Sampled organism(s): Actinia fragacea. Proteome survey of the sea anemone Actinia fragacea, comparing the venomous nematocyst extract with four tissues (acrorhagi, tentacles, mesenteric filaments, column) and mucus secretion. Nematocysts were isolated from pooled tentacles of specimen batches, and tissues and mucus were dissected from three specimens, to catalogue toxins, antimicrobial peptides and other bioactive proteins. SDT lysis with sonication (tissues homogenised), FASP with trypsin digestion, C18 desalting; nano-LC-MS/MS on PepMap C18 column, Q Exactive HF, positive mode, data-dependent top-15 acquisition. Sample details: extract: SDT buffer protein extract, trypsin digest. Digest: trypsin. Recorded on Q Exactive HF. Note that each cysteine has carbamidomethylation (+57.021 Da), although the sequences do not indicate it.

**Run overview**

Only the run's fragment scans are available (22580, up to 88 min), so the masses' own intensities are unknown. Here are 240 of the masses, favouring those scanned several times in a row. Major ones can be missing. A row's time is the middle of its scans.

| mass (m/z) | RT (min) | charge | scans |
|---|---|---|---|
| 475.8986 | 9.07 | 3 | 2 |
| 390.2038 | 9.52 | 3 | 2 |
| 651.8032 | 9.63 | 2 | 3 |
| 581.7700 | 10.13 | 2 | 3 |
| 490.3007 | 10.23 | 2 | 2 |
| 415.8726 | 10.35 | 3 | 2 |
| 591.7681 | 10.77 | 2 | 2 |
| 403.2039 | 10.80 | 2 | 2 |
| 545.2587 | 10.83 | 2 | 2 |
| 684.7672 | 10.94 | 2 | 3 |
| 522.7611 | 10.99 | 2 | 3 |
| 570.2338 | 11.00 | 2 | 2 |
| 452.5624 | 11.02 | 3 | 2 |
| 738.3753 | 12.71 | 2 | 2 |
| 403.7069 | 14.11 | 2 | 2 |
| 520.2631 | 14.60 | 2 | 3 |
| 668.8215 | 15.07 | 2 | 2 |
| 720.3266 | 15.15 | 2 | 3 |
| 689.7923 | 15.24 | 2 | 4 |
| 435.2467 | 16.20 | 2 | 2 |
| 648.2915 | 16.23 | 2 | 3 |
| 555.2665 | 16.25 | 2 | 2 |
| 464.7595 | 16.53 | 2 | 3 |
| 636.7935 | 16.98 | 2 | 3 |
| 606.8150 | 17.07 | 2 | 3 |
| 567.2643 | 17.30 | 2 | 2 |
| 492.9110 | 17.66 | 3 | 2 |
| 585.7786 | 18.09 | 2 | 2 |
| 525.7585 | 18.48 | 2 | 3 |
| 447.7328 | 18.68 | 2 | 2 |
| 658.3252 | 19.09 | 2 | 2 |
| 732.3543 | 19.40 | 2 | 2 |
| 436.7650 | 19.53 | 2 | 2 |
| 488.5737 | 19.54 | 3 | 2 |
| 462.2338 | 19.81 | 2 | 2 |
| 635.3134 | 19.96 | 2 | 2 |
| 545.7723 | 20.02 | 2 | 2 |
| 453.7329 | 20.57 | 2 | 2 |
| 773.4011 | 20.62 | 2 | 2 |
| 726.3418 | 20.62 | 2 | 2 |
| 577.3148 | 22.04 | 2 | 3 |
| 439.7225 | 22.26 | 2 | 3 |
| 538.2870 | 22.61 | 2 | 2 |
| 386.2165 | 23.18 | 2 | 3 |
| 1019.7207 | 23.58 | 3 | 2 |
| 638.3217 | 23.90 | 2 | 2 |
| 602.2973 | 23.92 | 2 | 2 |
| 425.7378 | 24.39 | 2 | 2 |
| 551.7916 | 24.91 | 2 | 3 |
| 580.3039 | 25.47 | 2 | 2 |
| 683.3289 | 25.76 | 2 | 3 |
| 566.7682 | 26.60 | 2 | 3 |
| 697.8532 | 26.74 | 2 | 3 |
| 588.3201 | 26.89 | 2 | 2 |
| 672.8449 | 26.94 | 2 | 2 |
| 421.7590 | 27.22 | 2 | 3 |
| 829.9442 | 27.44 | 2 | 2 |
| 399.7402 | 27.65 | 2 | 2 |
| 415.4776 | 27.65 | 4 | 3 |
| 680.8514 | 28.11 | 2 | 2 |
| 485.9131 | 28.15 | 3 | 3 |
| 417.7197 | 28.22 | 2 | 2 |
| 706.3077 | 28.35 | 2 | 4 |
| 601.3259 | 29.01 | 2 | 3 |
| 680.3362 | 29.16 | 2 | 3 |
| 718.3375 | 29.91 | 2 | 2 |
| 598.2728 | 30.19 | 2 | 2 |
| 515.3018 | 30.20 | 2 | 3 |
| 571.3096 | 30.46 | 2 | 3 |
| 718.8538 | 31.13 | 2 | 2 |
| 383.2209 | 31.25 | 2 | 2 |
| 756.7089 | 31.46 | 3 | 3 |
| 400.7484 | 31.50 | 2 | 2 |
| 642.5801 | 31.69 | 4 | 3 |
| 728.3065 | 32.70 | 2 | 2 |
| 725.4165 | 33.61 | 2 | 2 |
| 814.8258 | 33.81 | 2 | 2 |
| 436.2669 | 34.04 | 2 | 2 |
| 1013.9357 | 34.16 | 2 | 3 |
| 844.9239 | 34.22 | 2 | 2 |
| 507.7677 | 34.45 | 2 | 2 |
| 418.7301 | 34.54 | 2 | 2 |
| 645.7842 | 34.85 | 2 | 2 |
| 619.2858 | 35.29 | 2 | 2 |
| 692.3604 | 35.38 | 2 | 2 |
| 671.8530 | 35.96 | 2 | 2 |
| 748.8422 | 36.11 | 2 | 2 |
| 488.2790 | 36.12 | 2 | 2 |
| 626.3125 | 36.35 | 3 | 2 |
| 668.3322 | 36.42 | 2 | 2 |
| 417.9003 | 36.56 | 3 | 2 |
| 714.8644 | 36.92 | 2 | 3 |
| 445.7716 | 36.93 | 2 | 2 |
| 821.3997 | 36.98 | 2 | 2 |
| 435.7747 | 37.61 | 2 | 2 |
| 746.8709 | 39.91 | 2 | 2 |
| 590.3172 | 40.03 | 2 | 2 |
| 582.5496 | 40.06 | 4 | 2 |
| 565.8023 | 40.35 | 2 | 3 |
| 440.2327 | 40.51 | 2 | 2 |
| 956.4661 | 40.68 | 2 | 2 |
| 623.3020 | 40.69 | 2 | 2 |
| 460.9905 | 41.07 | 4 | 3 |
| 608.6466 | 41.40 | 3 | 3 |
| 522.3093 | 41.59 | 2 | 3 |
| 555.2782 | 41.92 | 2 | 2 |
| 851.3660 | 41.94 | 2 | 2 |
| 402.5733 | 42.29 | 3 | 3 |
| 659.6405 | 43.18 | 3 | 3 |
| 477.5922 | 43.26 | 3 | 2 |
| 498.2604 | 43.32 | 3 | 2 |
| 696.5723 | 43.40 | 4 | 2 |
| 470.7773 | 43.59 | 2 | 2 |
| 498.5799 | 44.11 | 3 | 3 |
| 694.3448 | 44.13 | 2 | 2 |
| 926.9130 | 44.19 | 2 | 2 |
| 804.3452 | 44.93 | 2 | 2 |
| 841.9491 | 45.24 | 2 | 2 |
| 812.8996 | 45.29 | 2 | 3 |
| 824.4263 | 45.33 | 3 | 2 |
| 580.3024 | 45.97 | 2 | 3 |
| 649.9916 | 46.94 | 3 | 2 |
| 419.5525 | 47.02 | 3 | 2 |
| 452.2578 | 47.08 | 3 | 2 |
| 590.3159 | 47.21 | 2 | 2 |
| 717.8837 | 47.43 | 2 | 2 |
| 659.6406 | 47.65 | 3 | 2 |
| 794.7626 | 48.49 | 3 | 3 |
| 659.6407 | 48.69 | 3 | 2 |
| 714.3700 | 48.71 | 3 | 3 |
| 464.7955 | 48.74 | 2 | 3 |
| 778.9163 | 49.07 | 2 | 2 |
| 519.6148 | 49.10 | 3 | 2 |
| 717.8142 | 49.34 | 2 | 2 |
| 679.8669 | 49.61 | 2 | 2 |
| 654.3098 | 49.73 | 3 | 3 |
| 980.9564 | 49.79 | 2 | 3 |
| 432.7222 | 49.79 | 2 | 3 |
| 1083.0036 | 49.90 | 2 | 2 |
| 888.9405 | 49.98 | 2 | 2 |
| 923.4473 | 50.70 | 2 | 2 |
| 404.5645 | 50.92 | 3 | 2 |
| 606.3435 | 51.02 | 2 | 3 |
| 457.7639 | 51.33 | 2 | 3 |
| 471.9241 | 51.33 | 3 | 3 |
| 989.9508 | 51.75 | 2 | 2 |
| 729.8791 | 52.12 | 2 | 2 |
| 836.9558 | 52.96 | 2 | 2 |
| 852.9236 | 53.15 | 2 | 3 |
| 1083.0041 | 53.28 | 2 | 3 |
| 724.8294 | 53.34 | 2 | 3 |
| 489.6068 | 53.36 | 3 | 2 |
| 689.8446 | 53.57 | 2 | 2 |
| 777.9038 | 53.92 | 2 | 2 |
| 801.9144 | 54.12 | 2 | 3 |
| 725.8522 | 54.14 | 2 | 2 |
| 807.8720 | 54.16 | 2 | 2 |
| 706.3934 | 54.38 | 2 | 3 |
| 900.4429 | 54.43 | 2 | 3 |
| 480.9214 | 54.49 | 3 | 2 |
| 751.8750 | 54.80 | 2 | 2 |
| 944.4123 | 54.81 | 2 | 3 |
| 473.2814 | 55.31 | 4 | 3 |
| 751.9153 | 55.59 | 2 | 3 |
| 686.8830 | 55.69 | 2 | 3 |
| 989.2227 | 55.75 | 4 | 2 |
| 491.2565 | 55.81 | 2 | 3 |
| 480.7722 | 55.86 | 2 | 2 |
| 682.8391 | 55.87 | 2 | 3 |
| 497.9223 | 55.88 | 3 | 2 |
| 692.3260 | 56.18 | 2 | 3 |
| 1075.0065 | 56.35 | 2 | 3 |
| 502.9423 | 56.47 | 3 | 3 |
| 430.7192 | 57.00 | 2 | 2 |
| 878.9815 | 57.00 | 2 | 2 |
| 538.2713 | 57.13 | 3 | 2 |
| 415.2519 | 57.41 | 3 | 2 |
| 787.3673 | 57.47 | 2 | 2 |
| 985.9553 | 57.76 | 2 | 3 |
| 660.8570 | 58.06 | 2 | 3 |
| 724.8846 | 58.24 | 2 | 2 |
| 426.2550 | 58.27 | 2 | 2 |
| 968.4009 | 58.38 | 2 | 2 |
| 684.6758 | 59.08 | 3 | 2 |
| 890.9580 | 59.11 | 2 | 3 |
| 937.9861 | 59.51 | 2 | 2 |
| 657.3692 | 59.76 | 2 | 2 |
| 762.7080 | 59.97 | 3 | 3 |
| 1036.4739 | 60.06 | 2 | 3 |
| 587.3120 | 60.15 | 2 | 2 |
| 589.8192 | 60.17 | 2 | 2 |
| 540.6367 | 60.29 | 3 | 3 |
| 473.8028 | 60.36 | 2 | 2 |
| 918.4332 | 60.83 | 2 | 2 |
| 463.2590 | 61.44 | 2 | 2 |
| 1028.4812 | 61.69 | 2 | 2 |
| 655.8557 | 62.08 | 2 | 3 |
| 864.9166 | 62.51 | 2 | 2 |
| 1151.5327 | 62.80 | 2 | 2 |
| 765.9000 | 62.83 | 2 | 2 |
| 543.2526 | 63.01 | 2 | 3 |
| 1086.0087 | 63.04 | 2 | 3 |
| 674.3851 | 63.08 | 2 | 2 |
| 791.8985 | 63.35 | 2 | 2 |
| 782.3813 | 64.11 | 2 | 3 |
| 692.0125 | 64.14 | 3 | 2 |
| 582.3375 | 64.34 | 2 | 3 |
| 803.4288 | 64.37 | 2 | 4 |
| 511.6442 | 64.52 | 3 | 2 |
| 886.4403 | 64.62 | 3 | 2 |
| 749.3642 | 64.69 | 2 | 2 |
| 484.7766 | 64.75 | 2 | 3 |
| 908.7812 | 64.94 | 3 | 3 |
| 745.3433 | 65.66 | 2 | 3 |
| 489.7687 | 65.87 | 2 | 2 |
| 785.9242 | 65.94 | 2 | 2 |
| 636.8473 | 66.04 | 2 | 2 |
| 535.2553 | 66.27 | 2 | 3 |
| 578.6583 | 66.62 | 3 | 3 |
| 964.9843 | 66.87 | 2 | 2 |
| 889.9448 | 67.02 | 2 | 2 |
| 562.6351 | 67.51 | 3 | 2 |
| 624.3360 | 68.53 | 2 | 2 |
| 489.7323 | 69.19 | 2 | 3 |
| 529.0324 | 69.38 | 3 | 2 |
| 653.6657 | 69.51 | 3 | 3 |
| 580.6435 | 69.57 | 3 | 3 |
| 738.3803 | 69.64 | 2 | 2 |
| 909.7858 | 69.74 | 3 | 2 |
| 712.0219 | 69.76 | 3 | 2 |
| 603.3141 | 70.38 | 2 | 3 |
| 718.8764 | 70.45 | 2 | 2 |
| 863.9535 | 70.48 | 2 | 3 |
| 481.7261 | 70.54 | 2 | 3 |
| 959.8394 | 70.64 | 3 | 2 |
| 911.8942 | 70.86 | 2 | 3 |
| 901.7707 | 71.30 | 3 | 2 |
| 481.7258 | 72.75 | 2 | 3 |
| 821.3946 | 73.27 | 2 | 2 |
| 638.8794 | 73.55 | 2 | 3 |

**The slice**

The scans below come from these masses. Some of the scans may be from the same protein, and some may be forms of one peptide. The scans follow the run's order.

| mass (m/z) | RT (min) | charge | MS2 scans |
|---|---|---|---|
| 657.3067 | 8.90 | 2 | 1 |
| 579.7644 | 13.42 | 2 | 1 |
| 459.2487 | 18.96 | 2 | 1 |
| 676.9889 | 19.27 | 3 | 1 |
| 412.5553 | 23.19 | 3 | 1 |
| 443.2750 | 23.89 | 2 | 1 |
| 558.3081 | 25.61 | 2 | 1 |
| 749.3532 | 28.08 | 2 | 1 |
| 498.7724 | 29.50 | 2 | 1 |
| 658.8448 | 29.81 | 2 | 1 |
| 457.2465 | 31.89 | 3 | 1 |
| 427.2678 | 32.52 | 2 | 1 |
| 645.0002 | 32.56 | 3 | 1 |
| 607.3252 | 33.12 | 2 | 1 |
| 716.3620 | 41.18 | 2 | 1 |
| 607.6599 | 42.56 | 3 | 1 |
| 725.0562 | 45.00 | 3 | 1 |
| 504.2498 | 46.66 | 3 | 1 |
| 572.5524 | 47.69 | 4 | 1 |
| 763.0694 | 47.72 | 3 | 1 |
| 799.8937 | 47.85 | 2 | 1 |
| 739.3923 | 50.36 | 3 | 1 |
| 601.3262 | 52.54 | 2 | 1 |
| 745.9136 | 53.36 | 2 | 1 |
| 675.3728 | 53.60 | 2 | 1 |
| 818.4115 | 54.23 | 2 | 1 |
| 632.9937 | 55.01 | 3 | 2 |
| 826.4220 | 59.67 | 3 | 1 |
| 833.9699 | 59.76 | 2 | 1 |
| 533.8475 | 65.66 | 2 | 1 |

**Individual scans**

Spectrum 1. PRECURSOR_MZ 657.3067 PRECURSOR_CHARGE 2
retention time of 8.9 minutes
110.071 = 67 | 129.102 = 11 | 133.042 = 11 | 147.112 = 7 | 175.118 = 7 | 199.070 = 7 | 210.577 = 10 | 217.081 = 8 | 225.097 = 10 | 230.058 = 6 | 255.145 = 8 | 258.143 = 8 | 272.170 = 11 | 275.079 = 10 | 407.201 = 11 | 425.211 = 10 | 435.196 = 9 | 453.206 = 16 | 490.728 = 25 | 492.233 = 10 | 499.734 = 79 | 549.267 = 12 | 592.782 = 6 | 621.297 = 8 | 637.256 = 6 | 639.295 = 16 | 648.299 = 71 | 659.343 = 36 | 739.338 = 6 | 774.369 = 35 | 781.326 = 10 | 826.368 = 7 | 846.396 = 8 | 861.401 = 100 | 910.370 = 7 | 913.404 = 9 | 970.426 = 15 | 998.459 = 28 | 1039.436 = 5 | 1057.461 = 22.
Best hit: ESVHSDGGSSVPR
ID confidence: 99%
Peak labels: 175.118 y1, 272.170 y2, 659.343 y7, 774.369 y8, 861.401 y9, 998.459 y10, 499.734 y10^2, 549.267 y11^2, 592.782 y12^2, 217.081 b2, 453.206 b4, 255.145 y2-NH3, 490.728 y10-H2O^2, 199.070 b2-H2O, 435.196 b4-H2O, 637.256 b6-H2O, 425.211 a4, 648.299 precursor-H2O^2, 225.097 internal-HS, 110.071 immonium H

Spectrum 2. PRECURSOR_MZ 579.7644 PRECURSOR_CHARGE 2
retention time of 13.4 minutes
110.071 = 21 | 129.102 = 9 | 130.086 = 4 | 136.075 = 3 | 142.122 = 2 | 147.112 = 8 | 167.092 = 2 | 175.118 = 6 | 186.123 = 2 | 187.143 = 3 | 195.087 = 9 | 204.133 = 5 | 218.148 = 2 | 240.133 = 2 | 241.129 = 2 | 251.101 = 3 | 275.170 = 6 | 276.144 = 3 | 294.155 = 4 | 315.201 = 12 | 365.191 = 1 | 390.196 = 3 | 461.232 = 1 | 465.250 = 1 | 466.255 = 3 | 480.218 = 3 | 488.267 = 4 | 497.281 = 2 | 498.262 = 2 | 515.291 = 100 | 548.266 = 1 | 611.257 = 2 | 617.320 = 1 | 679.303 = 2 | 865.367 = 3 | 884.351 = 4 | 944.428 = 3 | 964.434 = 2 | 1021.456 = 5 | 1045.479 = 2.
Best hit: HGVADMSADAGK
ID confidence: 99%
Peak labels: 147.112 y1, 204.133 y2, 275.170 y3, 390.196 y4, 461.232 y5, 548.266 y6, 679.303 y7, 865.367 y9, 964.434 y10, 1021.456 y11, 195.087 b2, 294.155 b3, 365.191 b4, 480.218 b5, 611.257 b6, 884.351 b9, 129.102 y1-H2O, 130.086 y1-NH3, 186.123 y2-H2O, 276.144 b3-H2O, 167.092 a2, 110.071 immonium H

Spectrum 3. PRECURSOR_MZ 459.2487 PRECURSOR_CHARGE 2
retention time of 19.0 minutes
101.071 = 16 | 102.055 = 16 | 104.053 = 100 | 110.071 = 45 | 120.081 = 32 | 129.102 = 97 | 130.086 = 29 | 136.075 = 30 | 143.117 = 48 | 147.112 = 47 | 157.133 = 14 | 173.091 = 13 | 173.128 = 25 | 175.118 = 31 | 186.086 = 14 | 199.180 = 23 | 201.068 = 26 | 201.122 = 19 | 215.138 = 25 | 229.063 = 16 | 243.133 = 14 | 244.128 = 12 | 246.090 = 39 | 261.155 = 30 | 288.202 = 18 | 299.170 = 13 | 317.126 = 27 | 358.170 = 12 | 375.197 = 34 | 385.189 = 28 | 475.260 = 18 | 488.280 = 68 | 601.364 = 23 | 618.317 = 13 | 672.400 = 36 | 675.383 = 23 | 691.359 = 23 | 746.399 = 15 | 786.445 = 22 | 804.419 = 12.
Best hit: MNAILNNK
ID confidence: 99%
Peak labels: 147.112 y1, 261.155 y2, 375.197 y3, 488.280 y4, 601.364 y5, 672.400 y6, 786.445 y7, 246.090 b2, 317.126 b3, 129.102 y1-H2O, 130.086 y1-NH3, 244.128 y2-NH3, 358.170 y3-NH3, 229.063 b2-NH3, 186.086 internal-NA, 299.170 internal-NAI, 104.053 immonium M

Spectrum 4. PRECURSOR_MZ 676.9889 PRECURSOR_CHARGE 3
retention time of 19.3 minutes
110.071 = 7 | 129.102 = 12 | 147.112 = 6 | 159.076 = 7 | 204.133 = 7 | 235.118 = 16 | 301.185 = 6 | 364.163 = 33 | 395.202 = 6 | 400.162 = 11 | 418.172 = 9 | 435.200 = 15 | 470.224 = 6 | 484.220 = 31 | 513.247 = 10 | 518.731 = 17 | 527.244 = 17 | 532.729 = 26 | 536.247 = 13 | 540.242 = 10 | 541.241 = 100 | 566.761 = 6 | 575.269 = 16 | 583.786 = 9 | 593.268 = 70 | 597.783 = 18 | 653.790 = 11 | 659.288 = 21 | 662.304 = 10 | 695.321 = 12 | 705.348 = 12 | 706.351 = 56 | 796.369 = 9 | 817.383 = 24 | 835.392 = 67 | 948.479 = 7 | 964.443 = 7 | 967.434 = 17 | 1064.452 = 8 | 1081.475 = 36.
Best hit: TGVHHYTGNNIELGTACGK
ID confidence: 99%
Peak labels: 147.112 y1, 204.133 y2, 364.163 y3, 435.200 y4, 536.247 y5, 593.268 y6, 706.351 y7, 835.392 y8, 948.479 y9, 159.076 b2, 395.202 b4, 695.321 b6, 796.369 b7, 967.434 b9, 484.220 b9^2, 1081.475 b10, 541.241 b10^2, 597.783 b11^2, 662.304 b12^2, 129.102 y1-H2O, 418.172 y4-NH3, 817.383 y8-H2O, 1064.452 b10-NH3, 532.729 b10-NH3^2, 653.790 b12-NH3^2, 110.071 immonium H

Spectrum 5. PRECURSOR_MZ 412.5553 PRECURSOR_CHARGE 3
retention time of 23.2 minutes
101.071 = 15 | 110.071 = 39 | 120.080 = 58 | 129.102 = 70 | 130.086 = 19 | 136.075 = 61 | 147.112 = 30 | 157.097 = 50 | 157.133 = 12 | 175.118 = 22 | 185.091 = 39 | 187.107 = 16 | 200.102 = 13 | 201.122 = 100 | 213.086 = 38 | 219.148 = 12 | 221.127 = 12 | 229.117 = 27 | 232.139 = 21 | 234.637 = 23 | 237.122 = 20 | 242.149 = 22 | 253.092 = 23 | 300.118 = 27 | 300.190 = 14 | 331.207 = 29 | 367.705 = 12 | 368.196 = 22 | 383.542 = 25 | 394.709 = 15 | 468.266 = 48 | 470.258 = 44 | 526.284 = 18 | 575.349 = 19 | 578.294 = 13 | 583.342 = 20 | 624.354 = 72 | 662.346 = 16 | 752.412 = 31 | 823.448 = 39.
Best hit: SPDIAQGVHVGR
ID confidence: 99%
Peak labels: 175.118 y1, 232.139 y2, 331.207 y3, 468.266 y4, 234.637 y4^2, 624.354 y6, 752.412 y7, 823.448 y8, 526.284 y10^2, 383.542 y11^3, 185.091 b2, 300.118 b3, 368.196 y7-NH3^2, 157.097 a2, 101.071 immonium Q, 110.071 immonium H

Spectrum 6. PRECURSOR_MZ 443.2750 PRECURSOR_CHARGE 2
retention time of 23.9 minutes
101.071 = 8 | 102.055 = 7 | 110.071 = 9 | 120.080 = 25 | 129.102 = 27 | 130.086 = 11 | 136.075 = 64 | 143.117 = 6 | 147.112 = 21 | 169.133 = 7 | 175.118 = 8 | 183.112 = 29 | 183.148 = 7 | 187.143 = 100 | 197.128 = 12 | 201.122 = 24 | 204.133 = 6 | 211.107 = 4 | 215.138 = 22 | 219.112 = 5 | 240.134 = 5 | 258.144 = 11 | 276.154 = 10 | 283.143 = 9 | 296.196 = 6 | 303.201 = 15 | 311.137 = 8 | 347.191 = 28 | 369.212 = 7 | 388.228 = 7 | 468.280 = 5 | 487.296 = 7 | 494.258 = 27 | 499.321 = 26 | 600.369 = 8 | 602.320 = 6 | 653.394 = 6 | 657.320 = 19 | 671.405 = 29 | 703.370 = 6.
Best hit: TLATPVVGK
ID confidence: 99%
Peak labels: 147.112 y1, 204.133 y2, 303.201 y3, 499.321 y5, 600.369 y6, 671.405 y7, 215.138 b2, 129.102 y1-H2O, 130.086 y1-NH3, 653.394 y7-H2O, 197.128 b2-H2O, 369.212 b4-H2O, 187.143 a2, 296.196 internal-PVV

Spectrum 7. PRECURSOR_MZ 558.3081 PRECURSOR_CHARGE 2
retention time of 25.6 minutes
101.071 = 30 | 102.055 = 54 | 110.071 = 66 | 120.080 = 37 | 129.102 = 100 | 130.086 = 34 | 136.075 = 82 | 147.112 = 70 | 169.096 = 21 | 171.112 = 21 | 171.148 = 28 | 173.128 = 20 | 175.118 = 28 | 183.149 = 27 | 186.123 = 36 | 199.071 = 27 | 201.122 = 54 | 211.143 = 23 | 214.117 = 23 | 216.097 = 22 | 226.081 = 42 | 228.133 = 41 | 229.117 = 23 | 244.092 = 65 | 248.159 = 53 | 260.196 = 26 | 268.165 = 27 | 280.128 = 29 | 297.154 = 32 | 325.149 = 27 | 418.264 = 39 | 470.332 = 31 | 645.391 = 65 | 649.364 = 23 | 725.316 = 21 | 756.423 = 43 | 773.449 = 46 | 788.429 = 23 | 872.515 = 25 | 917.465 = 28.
Best hit: ENVQNLGITK
ID confidence: 99%
Peak labels: 147.112 y1, 248.159 y2, 418.264 y4, 645.391 y6, 773.449 y7, 872.515 y8, 244.092 b2, 129.102 y1-H2O, 130.086 y1-NH3, 756.423 y7-NH3, 226.081 b2-H2O, 325.149 b3-H2O, 102.055 a1, 216.097 a2, 101.071 immonium Q

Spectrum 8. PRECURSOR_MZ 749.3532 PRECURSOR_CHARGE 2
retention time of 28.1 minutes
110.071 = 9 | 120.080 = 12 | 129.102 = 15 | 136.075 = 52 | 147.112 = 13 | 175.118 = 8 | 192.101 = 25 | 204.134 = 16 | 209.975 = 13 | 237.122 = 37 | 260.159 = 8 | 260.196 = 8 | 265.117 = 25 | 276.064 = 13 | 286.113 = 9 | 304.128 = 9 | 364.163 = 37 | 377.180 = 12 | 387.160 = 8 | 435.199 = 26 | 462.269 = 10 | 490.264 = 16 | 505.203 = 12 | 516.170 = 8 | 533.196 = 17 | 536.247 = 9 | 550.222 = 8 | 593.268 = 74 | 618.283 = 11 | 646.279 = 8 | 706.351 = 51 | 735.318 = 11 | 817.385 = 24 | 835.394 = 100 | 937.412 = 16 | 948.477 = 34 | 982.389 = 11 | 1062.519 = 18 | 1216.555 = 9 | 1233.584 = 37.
Against scan 4, this peptide measures about 531.25 Da lighter. The peaks in common include scan 4's y2, y3, y4, y5, y6, y7, y8 and y9. Shifted by that mass: scan 4's b7 to 265.117 (b2 here), b10 to 550.222 (b5 here).
Best hit: YTGNNIELGTACGK
ID confidence: 99%
Peak labels: 147.112 y1, 204.134 y2, 364.163 y3, 435.199 y4, 536.247 y5, 593.268 y6, 706.351 y7, 835.394 y8, 948.477 y9, 1062.519 y10, 1233.584 y12, 265.117 b2, 550.222 b5, 129.102 y1-H2O, 817.385 y8-H2O, 1216.555 y12-NH3, 304.128 b3-H2O, 533.196 b5-NH3, 646.279 b6-NH3, 237.122 a2, 286.113 internal-GNN, 387.160 internal-TGNN, 136.075 immonium Y

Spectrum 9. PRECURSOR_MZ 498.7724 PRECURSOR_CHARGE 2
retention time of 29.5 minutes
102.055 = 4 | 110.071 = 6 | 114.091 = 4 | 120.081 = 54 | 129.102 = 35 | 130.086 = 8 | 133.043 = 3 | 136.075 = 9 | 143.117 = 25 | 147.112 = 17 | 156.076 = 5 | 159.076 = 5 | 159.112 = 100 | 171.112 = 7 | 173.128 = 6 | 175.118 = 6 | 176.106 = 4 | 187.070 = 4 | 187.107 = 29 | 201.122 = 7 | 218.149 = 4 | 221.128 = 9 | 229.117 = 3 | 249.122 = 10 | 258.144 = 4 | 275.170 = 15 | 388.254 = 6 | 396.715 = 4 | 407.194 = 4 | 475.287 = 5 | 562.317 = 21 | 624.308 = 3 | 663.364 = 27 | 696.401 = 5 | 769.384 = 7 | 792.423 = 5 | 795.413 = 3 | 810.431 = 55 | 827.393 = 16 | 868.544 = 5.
Best hit: SVFTSSIGAK
ID confidence: 99%
Peak labels: 147.112 y1, 218.149 y2, 275.170 y3, 388.254 y4, 475.287 y5, 562.317 y6, 663.364 y7, 810.431 y8, 187.107 b2, 129.102 y1-H2O, 130.086 y1-NH3, 201.122 y2-NH3, 258.144 y3-NH3, 792.423 y8-H2O, 396.715 y8-H2O^2, 159.112 a2, 143.117 internal-IG-CO, 171.112 internal-IG, 221.128 internal-FT-CO, 249.122 internal-FT, 120.081 immonium F

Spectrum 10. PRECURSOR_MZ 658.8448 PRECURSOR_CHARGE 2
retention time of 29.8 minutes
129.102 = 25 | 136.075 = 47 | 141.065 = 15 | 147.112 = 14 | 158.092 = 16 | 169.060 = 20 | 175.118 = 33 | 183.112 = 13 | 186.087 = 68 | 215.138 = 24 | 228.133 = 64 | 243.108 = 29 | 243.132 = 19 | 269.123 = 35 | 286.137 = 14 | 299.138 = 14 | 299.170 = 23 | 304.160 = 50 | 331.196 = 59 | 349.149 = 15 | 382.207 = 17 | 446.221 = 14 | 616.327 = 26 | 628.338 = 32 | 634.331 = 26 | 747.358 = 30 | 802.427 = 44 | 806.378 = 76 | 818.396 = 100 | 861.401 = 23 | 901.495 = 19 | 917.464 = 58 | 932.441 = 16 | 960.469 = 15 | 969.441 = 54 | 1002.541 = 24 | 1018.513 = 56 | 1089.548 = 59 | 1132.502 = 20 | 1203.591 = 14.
Best hit: unidentified
Several fragments fit a peptide of similar m/z: ANYYGDVCTVR (2+), giving 175.118 y1, 186.087 b2, 349.149 b3, 634.331 y5, 806.378 y7, 969.441 y8, 1132.502 y9

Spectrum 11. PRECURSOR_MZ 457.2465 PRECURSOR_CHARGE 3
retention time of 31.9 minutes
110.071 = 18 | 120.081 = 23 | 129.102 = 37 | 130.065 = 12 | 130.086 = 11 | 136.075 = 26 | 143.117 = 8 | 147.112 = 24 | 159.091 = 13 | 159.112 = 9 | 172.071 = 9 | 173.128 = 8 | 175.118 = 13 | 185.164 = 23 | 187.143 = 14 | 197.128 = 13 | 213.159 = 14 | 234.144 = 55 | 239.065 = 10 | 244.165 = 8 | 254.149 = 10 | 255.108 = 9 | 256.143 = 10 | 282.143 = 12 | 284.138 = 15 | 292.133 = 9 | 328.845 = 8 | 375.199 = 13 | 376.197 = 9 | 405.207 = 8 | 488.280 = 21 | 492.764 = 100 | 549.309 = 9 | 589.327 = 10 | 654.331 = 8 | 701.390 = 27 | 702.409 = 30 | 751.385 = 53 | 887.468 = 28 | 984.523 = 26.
Best hit: NGTLPWVRPDSK
ID confidence: 99%
Peak labels: 147.112 y1, 234.144 y2, 701.390 y6, 887.468 y7, 984.523 y8, 492.764 y8^2, 549.309 y9^2, 172.071 b2, 129.102 y1-H2O, 130.086 y1-NH3, 255.108 b3-H2O, 256.143 internal-PW-CO, 284.138 internal-PW, 751.385 internal-PWVRPD, 159.091 immonium W

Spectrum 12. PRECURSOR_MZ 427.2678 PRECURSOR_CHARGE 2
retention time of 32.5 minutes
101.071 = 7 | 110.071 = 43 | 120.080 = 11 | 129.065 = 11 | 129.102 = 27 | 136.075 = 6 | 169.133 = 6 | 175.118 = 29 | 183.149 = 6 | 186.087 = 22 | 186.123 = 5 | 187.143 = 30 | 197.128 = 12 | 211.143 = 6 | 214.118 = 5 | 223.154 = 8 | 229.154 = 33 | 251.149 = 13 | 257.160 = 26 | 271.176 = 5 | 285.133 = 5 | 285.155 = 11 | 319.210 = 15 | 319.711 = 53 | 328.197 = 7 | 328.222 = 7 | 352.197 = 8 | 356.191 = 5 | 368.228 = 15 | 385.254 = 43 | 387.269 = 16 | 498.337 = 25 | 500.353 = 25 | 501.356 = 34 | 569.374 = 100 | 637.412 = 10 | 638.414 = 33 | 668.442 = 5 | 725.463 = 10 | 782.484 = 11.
Best hit: AGGVAIPLR
ID confidence: 99%
Peak labels: 175.118 y1, 385.254 y3, 498.337 y4, 569.374 y5, 668.442 y6, 725.463 y7, 782.484 y8, 129.065 b2, 186.087 b3, 285.155 b4, 356.191 b5, 271.176 y2-NH3, 368.228 y3-NH3, 101.071 a2, 257.160 a4, 328.197 a5, 214.118 internal-GGV

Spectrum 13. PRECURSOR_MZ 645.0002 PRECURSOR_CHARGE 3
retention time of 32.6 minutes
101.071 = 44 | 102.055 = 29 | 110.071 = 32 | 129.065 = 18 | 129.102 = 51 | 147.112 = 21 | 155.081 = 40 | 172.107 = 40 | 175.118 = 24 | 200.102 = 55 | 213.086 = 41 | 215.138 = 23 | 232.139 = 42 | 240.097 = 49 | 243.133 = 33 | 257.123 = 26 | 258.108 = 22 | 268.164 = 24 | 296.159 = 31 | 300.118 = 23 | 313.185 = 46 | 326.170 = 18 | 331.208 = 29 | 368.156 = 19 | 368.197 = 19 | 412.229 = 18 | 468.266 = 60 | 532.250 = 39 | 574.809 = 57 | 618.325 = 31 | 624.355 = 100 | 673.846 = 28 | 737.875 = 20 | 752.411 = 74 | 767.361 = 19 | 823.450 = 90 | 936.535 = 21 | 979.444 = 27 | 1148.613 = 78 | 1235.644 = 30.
Relative to scan 5, the neutral mass is about 697.33 Da heavier. Shared peaks include that scan's y1, y2, y3, y4, y6, y7 and y8.
Best hit: QAIEQQSPDIAQGVHVGR
ID confidence: 99%
Peak labels: 175.118 y1, 232.139 y2, 331.208 y3, 468.266 y4, 624.355 y6, 752.411 y7, 823.450 y8, 412.229 y8^2, 936.535 y9, 1148.613 y11, 574.809 y11^2, 1235.644 y12, 618.325 y12^2, 200.102 b2, 313.185 b3, 368.197 y7-NH3^2, 673.846 y13-NH3^2, 737.875 y14-NH3^2, 296.159 b3-NH3, 767.361 b7-H2O, 979.444 b9-H2O, 101.071 a1, 172.107 a2, 213.086 internal-PD, 215.138 internal-IE-CO, 240.097 internal-EQ-H2O, 243.133 internal-IE, 257.123 internal-QQ, 258.108 internal-EQ, 300.118 internal-SPD, 326.170 internal-PDI, 102.055 immonium E, 110.071 immonium H

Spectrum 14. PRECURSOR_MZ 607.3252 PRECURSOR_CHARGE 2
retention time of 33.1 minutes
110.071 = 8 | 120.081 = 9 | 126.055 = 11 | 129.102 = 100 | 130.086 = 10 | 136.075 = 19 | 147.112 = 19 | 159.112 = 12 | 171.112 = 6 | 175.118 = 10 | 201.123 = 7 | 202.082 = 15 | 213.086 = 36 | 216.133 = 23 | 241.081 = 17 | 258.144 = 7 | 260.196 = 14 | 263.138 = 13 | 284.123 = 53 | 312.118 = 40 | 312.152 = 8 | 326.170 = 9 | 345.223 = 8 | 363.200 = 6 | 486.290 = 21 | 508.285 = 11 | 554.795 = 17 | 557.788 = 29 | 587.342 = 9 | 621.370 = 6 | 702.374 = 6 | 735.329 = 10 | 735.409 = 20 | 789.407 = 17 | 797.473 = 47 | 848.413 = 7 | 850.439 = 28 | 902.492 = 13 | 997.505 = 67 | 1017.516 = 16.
Best hit: VPDLSDAAAVQK
ID confidence: 99%
Peak labels: 147.112 y1, 702.374 y7, 789.407 y8, 902.492 y9, 1017.516 y10, 557.788 y11^2, 312.152 b3, 129.102 y1-H2O, 130.086 y1-NH3, 258.144 y2-NH3
Likely co-fragmented peptide: SKFDNLYGIR (2+), giving 175.118 y1, 216.133 b2, 345.223 y3, 363.200 b3, 508.285 y4, 621.370 y5, 735.409 y6, 850.439 y7, 997.505 y8

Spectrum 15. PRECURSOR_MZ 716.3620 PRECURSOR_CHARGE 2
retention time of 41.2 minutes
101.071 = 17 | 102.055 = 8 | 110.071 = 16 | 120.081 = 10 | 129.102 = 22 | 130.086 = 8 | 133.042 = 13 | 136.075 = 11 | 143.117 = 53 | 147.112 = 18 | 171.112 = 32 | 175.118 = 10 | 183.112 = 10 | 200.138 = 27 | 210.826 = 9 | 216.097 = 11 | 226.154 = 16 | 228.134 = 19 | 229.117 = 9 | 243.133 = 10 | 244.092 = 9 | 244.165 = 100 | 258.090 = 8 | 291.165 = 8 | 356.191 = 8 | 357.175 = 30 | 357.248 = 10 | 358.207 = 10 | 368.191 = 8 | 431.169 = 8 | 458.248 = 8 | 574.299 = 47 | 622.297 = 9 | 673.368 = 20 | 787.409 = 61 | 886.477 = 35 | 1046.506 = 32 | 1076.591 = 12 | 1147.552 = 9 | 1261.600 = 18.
Best hit: GLGGTCVNVGCIPK
ID confidence: 99%
Peak labels: 147.112 y1, 244.165 y2, 357.248 y3, 574.299 y5, 673.368 y6, 787.409 y7, 886.477 y8, 1046.506 y9, 1147.552 y10, 1261.600 y12, 171.112 b2, 228.134 b3, 129.102 y1-H2O, 130.086 y1-NH3, 226.154 y2-H2O, 622.297 y12-H2O^2, 368.191 b5-H2O, 143.117 a2, 200.138 a3, 216.097 internal-GGT, 431.169 internal-NVGC, 133.042 immonium C(cam)

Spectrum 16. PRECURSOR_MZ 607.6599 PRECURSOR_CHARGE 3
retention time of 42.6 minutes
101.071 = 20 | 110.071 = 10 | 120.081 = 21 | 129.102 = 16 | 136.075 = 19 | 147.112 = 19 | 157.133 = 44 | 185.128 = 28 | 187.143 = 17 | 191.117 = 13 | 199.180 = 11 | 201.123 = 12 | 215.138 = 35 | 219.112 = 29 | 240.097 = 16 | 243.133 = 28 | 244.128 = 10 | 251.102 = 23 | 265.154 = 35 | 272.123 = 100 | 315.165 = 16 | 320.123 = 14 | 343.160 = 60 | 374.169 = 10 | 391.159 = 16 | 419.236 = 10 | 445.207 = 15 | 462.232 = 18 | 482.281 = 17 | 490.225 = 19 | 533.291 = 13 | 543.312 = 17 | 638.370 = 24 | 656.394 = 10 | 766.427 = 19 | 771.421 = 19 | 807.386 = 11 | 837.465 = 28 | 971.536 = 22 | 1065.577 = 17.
Best hit: ALEQQSVDIAQGVHLGR
ID confidence: 90%
Peak labels: 482.281 y4, 638.370 y6, 766.427 y7, 837.465 y8, 419.236 y8^2, 1065.577 y10, 533.291 y10^2, 185.128 b2, 157.133 a2, 315.165 internal-QSV, 101.071 immonium Q, 110.071 immonium H

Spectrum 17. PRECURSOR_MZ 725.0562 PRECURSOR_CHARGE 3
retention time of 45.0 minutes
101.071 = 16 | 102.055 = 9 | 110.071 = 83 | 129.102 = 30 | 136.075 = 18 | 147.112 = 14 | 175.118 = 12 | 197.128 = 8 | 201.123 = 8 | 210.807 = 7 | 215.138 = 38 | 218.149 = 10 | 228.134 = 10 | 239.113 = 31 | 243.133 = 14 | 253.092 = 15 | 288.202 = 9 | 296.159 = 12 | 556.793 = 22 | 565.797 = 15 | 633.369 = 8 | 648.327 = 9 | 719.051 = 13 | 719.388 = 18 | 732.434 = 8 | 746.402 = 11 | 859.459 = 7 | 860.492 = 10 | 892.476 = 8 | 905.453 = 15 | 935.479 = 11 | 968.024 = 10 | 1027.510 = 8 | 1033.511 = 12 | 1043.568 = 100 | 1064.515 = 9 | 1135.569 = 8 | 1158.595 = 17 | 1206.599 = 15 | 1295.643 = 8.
Best hit: HTIVISVQHDPSITVEELR
ID confidence: 90%
Peak labels: 175.118 y1, 288.202 y2, 746.402 y6, 1043.568 y9, 1158.595 y10, 1295.643 y11, 648.327 y11^2, 968.024 y17^2, 239.113 b2, 565.797 b10^2, 633.369 b6-H2O, 732.434 b7-H2O, 860.492 b8-H2O, 556.793 b10-H2O^2, 719.051 precursor-H2O^3, 197.128 internal-TI-H2O, 201.123 internal-IS, 215.138 internal-TI, 228.134 internal-VQ, 243.133 internal-EL, 253.092 internal-HD, 101.071 immonium Q, 102.055 immonium E, 110.071 immonium H, 719.388 precursor-H2O^3 iso1

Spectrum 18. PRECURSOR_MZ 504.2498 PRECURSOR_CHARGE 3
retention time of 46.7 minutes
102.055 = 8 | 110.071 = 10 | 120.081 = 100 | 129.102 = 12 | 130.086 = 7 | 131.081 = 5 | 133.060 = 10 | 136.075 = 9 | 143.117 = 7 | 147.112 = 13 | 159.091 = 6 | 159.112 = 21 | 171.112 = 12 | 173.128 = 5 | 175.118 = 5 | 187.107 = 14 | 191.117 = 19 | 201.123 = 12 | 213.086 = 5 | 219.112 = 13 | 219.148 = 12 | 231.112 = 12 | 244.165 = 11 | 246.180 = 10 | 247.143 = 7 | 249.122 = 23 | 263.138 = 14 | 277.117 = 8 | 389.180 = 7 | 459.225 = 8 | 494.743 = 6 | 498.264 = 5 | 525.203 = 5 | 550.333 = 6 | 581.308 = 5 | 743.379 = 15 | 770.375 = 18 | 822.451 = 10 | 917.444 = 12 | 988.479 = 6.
Best hit: EFVFAFSNAHDVK
ID confidence: 99%
Peak labels: 147.112 y1, 246.180 y2, 498.264 y4, 770.375 y7, 917.444 y8, 459.225 y8^2, 988.479 y9, 494.743 y9^2, 277.117 b2, 129.102 y1-H2O, 130.086 y1-NH3, 102.055 a1, 249.122 a2, 191.117 internal-FA-CO, 219.112 internal-FA, 219.148 internal-FV-CO, 247.143 internal-FV, 110.071 immonium H, 120.081 immonium F

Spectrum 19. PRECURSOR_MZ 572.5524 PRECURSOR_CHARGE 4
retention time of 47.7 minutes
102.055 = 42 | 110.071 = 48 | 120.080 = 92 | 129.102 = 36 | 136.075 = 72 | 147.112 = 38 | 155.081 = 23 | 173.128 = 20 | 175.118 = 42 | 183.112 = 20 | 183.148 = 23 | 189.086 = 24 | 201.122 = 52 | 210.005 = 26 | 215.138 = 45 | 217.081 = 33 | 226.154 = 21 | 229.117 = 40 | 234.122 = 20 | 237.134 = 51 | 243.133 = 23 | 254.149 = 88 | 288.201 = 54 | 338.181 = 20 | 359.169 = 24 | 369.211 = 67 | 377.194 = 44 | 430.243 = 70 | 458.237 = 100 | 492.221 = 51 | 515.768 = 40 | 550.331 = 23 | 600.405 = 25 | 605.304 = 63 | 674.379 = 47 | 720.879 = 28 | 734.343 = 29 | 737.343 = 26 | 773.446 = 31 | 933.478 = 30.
Best hit: VHTIVISVQHDPNIELDAMR
ID confidence: 90%
Peak labels: 175.118 y1, 377.194 y3, 492.221 y4, 605.304 y5, 734.343 y6, 237.134 b2, 338.181 b3, 550.331 b5, 720.879 b13^2, 102.055 immonium E, 110.071 immonium H

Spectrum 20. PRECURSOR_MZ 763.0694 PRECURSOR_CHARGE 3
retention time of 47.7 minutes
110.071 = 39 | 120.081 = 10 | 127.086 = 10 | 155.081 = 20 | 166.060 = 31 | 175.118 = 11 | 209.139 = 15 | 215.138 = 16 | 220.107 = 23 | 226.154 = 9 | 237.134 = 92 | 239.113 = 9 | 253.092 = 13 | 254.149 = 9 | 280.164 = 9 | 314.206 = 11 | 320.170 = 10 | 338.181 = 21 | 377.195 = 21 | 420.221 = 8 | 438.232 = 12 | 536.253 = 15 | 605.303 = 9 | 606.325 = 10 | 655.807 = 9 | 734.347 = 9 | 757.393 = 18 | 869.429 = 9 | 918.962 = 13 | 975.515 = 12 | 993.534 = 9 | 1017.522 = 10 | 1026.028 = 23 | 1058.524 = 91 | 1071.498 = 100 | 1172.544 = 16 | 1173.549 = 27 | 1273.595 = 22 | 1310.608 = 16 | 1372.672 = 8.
The same neutral mass as scan 19, at another charge and at about the same time. Shared peaks include that scan's b2, b3, y1, y3, y5 and y6.
Best hit: VHTIVISVQHDPNIELDAMR
ID confidence: 99%
Peak labels: 175.118 y1, 377.195 y3, 605.303 y5, 734.347 y6, 1058.524 y9, 1173.549 y10, 1310.608 y11, 655.807 y11^2, 869.429 y15^2, 918.962 y16^2, 1026.028 y18^2, 237.134 b2, 338.181 b3, 1017.522 y18-NH3^2, 320.170 b3-H2O, 606.325 b11-H2O^2, 209.139 a2, 757.393 precursor-NH3^3, 215.138 internal-TI, 239.113 internal-HT, 253.092 internal-HD, 314.206 internal-TIV, 110.071 immonium H

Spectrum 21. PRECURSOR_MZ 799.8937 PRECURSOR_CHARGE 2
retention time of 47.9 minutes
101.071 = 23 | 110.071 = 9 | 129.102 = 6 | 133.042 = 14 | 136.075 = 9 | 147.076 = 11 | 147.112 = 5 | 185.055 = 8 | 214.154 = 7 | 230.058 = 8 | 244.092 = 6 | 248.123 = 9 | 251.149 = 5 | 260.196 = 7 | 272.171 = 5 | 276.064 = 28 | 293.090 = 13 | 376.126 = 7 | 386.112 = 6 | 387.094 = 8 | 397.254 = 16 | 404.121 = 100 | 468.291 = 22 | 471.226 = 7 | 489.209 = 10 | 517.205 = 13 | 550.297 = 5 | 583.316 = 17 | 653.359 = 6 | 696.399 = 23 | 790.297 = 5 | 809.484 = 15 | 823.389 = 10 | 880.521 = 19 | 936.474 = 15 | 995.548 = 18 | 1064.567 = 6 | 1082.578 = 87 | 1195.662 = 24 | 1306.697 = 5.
Best hit: CDQISDAILDAHLK
ID confidence: 99%
Peak labels: 147.112 y1, 260.196 y2, 397.254 y3, 468.291 y4, 583.316 y5, 696.399 y6, 809.484 y7, 880.521 y8, 995.548 y9, 1082.578 y10, 1195.662 y11, 276.064 b2, 404.121 b3, 517.205 b4, 790.297 b7, 129.102 y1-H2O, 1064.567 y10-H2O, 1306.697 y12-NH3, 653.359 y12-H2O^2, 386.112 b3-H2O, 387.094 b3-NH3, 133.042 a1, 376.126 a3, 489.209 a4, 244.092 internal-DQ, 251.149 internal-HL, 101.071 immonium Q, 110.071 immonium H

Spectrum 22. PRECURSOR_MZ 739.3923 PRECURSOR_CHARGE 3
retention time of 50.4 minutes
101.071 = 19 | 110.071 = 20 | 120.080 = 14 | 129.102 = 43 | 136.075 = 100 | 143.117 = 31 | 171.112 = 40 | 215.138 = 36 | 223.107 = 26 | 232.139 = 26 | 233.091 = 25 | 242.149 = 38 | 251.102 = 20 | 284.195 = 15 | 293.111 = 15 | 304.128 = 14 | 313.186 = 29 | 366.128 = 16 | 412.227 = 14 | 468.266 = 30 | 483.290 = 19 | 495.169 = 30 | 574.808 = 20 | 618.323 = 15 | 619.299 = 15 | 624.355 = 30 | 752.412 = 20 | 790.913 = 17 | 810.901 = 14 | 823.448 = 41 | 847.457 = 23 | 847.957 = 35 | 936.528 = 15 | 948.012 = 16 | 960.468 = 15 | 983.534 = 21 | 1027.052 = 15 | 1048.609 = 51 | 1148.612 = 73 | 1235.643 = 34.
Against scan 13, this peptide measures about 283.18 Da heavier. Shared peaks include that scan's y7, y8, y8^2, y9, y11, y11^2, y12 and y12^2. Moved by the same mass: scan 13's b2 to 483.290 (b5 here).
Best hit: AVLQAIEQQSPDIAQGVHVGR
ID confidence: 90%
Peak labels: 232.139 y2, 468.266 y4, 624.355 y6, 752.412 y7, 823.448 y8, 412.227 y8^2, 936.528 y9, 1148.612 y11, 574.808 y11^2, 1235.643 y12, 618.323 y12^2, 810.901 y15^2, 171.112 b2, 284.195 b3, 483.290 b5, 143.117 a2, 242.149 internal-LQ, 313.186 internal-LQA, 101.071 immonium Q, 110.071 immonium H

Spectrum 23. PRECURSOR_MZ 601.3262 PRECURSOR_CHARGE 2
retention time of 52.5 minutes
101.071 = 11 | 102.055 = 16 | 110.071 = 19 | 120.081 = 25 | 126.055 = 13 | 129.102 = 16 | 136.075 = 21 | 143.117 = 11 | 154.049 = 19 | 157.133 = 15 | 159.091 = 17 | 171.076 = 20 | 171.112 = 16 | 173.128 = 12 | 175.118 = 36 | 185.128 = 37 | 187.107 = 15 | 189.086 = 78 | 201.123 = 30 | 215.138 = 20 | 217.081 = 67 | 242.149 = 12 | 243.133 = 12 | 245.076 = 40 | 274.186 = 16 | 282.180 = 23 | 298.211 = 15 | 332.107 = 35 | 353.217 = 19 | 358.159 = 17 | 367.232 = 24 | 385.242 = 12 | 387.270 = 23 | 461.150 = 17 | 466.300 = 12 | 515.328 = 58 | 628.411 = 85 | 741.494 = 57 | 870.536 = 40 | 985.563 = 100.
Best hit: SEDELLQIVR
ID confidence: 99%
Peak labels: 175.118 y1, 274.186 y2, 387.270 y3, 515.328 y4, 628.411 y5, 741.494 y6, 870.536 y7, 985.563 y8, 217.081 b2, 332.107 b3, 461.150 b4, 189.086 a2, 215.138 internal-EL-CO, 242.149 internal-LQ, 243.133 internal-EL, 245.076 internal-ED, 358.159 internal-DEL, 101.071 immonium Q, 102.055 immonium E

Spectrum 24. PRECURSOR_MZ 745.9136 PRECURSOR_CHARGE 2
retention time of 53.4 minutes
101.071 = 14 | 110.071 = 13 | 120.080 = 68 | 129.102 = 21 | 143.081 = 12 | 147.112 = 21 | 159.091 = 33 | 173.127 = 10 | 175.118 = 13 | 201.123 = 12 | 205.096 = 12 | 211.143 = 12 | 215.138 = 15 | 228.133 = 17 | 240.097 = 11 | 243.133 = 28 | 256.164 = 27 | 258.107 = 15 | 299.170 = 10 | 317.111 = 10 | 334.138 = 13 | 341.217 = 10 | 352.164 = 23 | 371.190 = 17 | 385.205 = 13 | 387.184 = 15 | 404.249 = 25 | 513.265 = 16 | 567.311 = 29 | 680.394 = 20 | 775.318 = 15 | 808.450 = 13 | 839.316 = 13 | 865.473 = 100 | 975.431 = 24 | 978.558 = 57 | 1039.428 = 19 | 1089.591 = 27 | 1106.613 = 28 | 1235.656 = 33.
Best hit: AAIEQLGQLYGTVK
ID confidence: 99%
Peak labels: 147.112 y1, 404.249 y4, 567.311 y5, 680.394 y6, 808.450 y7, 865.473 y8, 978.558 y9, 1106.613 y10, 1235.656 y11, 143.081 b2, 256.164 b3, 385.205 b4, 513.265 b5, 129.102 y1-H2O, 1089.591 y10-NH3, 173.127 internal-TV-CO, 201.123 internal-TV, 215.138 internal-IE-CO, 240.097 internal-EQ-H2O, 243.133 internal-IE, 258.107 internal-EQ, 299.170 internal-QLG, 371.190 internal-IEQ, 101.071 immonium Q

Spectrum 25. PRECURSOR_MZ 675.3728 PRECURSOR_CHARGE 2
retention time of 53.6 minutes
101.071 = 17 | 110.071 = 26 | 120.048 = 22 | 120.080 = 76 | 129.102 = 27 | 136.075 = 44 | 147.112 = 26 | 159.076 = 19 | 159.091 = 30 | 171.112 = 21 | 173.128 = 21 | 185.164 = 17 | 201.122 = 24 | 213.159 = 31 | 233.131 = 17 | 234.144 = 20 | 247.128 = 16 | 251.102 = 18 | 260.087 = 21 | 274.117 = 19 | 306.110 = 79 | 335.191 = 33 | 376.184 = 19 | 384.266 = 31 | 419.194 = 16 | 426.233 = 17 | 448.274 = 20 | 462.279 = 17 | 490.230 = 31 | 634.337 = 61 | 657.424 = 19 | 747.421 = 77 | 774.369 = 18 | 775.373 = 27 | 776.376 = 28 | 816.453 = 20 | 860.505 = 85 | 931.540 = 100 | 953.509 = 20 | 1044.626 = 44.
Best hit: TGM[Oxidation]IAILGEITSK
ID confidence: 99%
Peak labels: 147.112 y1, 234.144 y2, 335.191 y3, 448.274 y4, 634.337 y6, 747.421 y7, 860.505 y8, 931.540 y9, 1044.626 y10, 159.076 b2, 306.110 b3, 419.194 b4, 490.230 b5, 129.102 y1-H2O, 426.233 b5-CH4SO, 171.112 internal-LG

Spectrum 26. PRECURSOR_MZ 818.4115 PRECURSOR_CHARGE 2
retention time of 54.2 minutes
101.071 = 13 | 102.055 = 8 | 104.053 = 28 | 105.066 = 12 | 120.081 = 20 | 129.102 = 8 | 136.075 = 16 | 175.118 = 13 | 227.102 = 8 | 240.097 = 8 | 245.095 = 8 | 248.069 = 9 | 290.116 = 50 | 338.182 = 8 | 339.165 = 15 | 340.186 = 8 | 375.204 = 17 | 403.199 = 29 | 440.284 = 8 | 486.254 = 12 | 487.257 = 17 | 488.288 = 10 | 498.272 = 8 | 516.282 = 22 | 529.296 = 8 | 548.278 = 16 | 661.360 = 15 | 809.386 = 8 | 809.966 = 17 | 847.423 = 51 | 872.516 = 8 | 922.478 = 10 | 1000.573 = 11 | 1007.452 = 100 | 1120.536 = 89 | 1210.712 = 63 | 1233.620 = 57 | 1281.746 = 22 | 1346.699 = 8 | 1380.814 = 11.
Best hit: TGMILLCGEITSNAR
ID confidence: 99%
Peak labels: 175.118 y1, 548.278 y5, 661.360 y6, 847.423 y8, 1007.452 y9, 1120.536 y10, 1233.620 y11, 1346.699 y12, 290.116 b3, 403.199 b4, 516.282 b5, 498.272 b5-H2O, 375.204 a4, 488.288 a5, 102.055 immonium E, 104.053 immonium M
Likely co-fragmented peptide: QQVAPLQATEVAIIR (2+), giving 872.516 y8, 1000.573 y9, 1210.712 y11, 1281.746 y12, 1380.814 y13

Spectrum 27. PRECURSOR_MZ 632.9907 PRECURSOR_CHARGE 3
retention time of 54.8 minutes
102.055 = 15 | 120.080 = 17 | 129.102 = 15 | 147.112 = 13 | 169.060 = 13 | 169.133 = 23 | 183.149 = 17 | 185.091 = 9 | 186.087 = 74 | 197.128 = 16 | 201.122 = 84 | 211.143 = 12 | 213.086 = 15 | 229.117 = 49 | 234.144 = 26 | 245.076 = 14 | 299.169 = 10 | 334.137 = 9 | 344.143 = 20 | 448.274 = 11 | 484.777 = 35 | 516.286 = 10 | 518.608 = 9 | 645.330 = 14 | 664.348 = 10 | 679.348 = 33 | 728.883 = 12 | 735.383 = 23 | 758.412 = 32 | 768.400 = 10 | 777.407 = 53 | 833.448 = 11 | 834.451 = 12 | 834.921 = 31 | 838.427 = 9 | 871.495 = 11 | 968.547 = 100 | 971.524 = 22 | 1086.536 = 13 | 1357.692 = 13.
Best hit: VEDPVGTIDHVASETLSK
ID confidence: 99%
Peak labels: 147.112 y1, 234.144 y2, 448.274 y4, 664.348 y6, 735.383 y7, 834.451 y8, 1086.536 y10, 1357.692 y13, 679.348 y13^2, 728.883 y14^2, 777.407 y15^2, 518.608 y15^3, 834.921 y16^2, 229.117 b2, 344.143 b3, 129.102 y1-H2O, 768.400 y15-H2O^2, 201.122 a2, 169.133 internal-PV-CO, 185.091 internal-DP-CO, 197.128 internal-PV, 213.086 internal-DP, 245.076 internal-ED, 102.055 immonium E

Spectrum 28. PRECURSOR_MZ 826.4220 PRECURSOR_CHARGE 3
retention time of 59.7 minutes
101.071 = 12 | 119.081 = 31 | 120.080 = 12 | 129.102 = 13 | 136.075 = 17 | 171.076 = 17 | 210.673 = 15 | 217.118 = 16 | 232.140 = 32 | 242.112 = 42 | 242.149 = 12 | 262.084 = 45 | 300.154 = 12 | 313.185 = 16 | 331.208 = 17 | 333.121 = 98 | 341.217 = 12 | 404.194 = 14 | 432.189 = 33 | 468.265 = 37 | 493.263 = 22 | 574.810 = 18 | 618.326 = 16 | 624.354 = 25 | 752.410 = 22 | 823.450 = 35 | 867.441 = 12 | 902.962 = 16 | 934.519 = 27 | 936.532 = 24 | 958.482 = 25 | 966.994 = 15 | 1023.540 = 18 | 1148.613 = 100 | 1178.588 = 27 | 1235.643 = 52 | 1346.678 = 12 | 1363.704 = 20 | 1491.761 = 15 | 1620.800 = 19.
Against scan 22, this peptide measures about 261.09 Da heavier. The peaks in common include scan 22's y6, y7, y8, y9, y11, y11^2, y12 and y12^2.
Best hit: TCAVLQAIEQQSPDIAQGVHVGR
ID confidence: 99%
Peak labels: 232.140 y2, 331.208 y3, 468.265 y4, 624.354 y6, 752.410 y7, 823.450 y8, 936.532 y9, 1148.613 y11, 574.810 y11^2, 1235.643 y12, 618.326 y12^2, 1363.704 y13, 1491.761 y14, 1620.800 y15, 867.441 y16^2, 902.962 y17^2, 966.994 y18^2, 1023.540 y19^2, 262.084 b2, 333.121 b3, 432.189 b4, 1346.678 y13-NH3, 958.482 y18-NH3^2, 404.194 a4, 242.149 internal-LQ, 300.154 internal-DIA, 313.185 internal-LQA, 341.217 internal-VLQ, 101.071 immonium Q

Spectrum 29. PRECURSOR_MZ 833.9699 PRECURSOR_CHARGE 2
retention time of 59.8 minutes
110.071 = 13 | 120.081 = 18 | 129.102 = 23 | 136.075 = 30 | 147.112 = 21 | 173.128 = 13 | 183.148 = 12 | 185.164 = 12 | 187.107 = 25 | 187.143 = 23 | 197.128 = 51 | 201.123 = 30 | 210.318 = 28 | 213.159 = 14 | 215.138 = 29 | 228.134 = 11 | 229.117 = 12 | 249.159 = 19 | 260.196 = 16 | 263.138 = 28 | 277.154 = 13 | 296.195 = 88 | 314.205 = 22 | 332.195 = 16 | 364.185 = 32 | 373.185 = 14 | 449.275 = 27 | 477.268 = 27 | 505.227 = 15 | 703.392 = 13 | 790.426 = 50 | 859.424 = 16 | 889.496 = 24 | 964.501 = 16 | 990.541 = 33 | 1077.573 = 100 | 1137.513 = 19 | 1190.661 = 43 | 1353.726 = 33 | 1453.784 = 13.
Best hit: ITVYISTVSSNLELK
ID confidence: 99%
Peak labels: 147.112 y1, 260.196 y2, 703.392 y6, 790.426 y7, 889.496 y8, 990.541 y9, 1077.573 y10, 1190.661 y11, 1353.726 y12, 215.138 b2, 314.205 b3, 477.268 b4, 129.102 y1-H2O, 197.128 b2-H2O, 296.195 b3-H2O, 187.143 a2, 449.275 a4, 173.128 internal-TV-CO, 187.107 internal-VS, 201.123 internal-TV, 228.134 internal-NL, 249.159 internal-YI-CO, 263.138 internal-VY, 277.154 internal-YI, 364.185 internal-TVY, 136.075 immonium Y

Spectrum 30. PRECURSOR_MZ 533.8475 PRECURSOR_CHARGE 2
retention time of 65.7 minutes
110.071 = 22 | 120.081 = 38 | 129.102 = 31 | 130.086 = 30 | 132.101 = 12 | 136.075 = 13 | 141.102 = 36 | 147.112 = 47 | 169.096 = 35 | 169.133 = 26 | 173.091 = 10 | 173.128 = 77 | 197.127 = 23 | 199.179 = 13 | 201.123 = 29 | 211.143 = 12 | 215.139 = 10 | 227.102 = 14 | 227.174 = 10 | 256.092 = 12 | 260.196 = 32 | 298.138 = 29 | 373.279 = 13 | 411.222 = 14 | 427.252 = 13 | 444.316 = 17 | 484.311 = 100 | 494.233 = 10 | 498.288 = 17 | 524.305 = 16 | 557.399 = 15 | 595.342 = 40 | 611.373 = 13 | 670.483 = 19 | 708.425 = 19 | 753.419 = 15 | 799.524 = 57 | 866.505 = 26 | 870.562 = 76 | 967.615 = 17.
Best hit: VPAELLAILK
ID confidence: 99%
Peak labels: 147.112 y1, 260.196 y2, 373.279 y3, 444.316 y4, 557.399 y5, 670.483 y6, 799.524 y7, 870.562 y8, 967.615 y9, 484.311 y9^2, 197.127 b2, 129.102 y1-H2O, 130.086 y1-NH3, 169.133 a2, 141.102 internal-PA-CO, 169.096 internal-PA, 199.179 internal-LL-CO, 227.174 internal-LL, 298.138 internal-PAE, 411.222 internal-PAEL, 427.252 internal-AELL, 524.305 internal-PAELL, 595.342 internal-PAELLA

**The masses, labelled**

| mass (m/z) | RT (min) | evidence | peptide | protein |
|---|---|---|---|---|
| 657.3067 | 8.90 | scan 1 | ESVHSDGGSSVPR | Uncharacterized protein LOC116308308 isoform X1 (A0A6P8J4E8) |
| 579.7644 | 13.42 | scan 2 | HGVADMSADAGK | Uncharacterized protein LOC116290565 (A0A6P8HLJ6) |
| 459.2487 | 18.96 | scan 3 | MNAILNNK | Bleomycin hydrolase (A0A6P8I4L2) |
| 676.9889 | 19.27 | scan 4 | TGVHHYTGNNIELGTACGK | Large ribosomal subunit protein eL30 (A0A6P8GXA6) |
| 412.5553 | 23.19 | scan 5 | SPDIAQGVHVGR | S-adenosylmethionine synthase (A0A6P8IT12) |
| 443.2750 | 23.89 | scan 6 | TLATPVVGK | Uncharacterized protein LOC116290565 (A0A6P8HLJ6) |
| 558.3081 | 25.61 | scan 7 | ENVQNLGITK | Uncharacterized protein LOC116290565 (A0A6P8HLJ6) |
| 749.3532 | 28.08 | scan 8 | YTGNNIELGTACGK | Large ribosomal subunit protein eL30 (A0A6P8GXA6) |
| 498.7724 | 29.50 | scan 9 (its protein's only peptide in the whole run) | SVFTSSIGAK | Nicastrin (A0A6P8I7D1) (rests on one peptide) |
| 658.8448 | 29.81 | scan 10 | not assigned | - |
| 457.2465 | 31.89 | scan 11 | NGTLPWVRPDSK | S-adenosylmethionine synthase (A0A6P8IT70) |
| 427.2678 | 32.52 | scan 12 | AGGVAIPLR | S-adenosylmethionine synthase (A0A6P8IT70) |
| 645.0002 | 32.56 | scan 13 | QAIEQQSPDIAQGVHVGR | S-adenosylmethionine synthase (A0A6P8IT12) |
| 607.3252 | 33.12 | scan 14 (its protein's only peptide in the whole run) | VPDLSDAAAVQK | Mitochondrial import receptor subunit TOM20 homolog (A0A6P8HEL8) (rests on one peptide) |
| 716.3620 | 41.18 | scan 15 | GLGGTCVNVGCIPK | Uncharacterized protein LOC116308308 isoform X1 (A0A6P8J4E8) |
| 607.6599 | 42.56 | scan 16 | ALEQQSVDIAQGVHLGR | S-adenosylmethionine synthase (A0A6P8IT70) |
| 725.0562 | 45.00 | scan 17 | HTIVISVQHDPSITVEELR | S-adenosylmethionine synthase (A0A6P8IT70) |
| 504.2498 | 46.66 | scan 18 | EFVFAFSNAHDVK | Uncharacterized protein LOC116290565 (A0A6P8HLJ6) |
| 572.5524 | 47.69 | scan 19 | VHTIVISVQHDPNIELDAMR | S-adenosylmethionine synthase (A0A6P8IT12) |
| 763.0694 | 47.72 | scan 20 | VHTIVISVQHDPNIELDAMR | S-adenosylmethionine synthase (A0A6P8IT12) |
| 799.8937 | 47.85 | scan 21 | CDQISDAILDAHLK | S-adenosylmethionine synthase (A0A6P8IT70) |
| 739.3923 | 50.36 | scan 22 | AVLQAIEQQSPDIAQGVHVGR | a variant or close relative of S-adenosylmethionine synthase (A0A6P8IT12) |
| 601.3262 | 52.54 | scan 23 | SEDELLQIVR | S-adenosylmethionine synthase (A0A6P8IT70) |
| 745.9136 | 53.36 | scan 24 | AAIEQLGQLYGTVK | Uncharacterized protein LOC116290565 (A0A6P8HLJ6) |
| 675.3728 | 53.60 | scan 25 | TGM[Oxidation]IAILGEITSK | S-adenosylmethionine synthase (A0A6P8IT12) |
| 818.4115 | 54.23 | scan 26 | TGMILLCGEITSNAR | S-adenosylmethionine synthase (A0A6P8IT70) |
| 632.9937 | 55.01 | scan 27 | VEDPVGTIDHVASETLSK | Uncharacterized protein LOC116290565 (A0A6P8HLJ6) |
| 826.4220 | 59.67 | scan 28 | TCAVLQAIEQQSPDIAQGVHVGR | a variant or close relative of S-adenosylmethionine synthase (A0A6P8IT12) |
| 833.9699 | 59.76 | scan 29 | ITVYISTVSSNLELK | SH3 domain-binding glutamic acid-rich-like protein 3 (A0A6P8IQ09) |
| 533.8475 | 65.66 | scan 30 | VPAELLAILK | Bleomycin hydrolase (A0A6P8I4L2) |

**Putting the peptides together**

- Scans 1 and 15: 2 peptides of Uncharacterized protein LOC116308308 isoform X1 (LOC116308308, A0A6P8J4E8, Actinia tenebrosa). These scans cover residues 82-95 and 343-355 of its 716 residues.
- Scans 2, 6, 7, 18, 24 and 27: 6 peptides of Uncharacterized protein LOC116290565 (LOC116290565, A0A6P8HLJ6, Actinia tenebrosa). These scans cover residues 36-49, 86-112, 144-153, 238-249 and 275-287 of its 371 residues.
- Scans 3 and 30: 2 peptides of Bleomycin hydrolase (LOC116295917, A0A6P8I4L2, Actinia tenebrosa). These scans cover residues 182-189 and 455-464 of its 488 residues.
- Scans 4 and 8: 2 peptides of Large ribosomal subunit protein eL30 (LOC116286507, A0A6P8GXA6, Actinia tenebrosa). These scans cover residues 69-87 of its 117 residues.
- Scans 5, 13, 19, 20, 22, 25 and 28: 6 peptides of S-adenosylmethionine synthase (LOC116303935, A0A6P8IT12, Actinia tenebrosa) or of its close relatives.
- Scans 11, 12, 16, 17, 21, 23 and 26: 7 peptides of S-adenosylmethionine synthase (LOC116303936, A0A6P8IT70, Actinia tenebrosa). These scans cover residues 27-40, 55-69, 102-118, 163-174, 184-192, 194-212 and 334-343 of its 387 residues.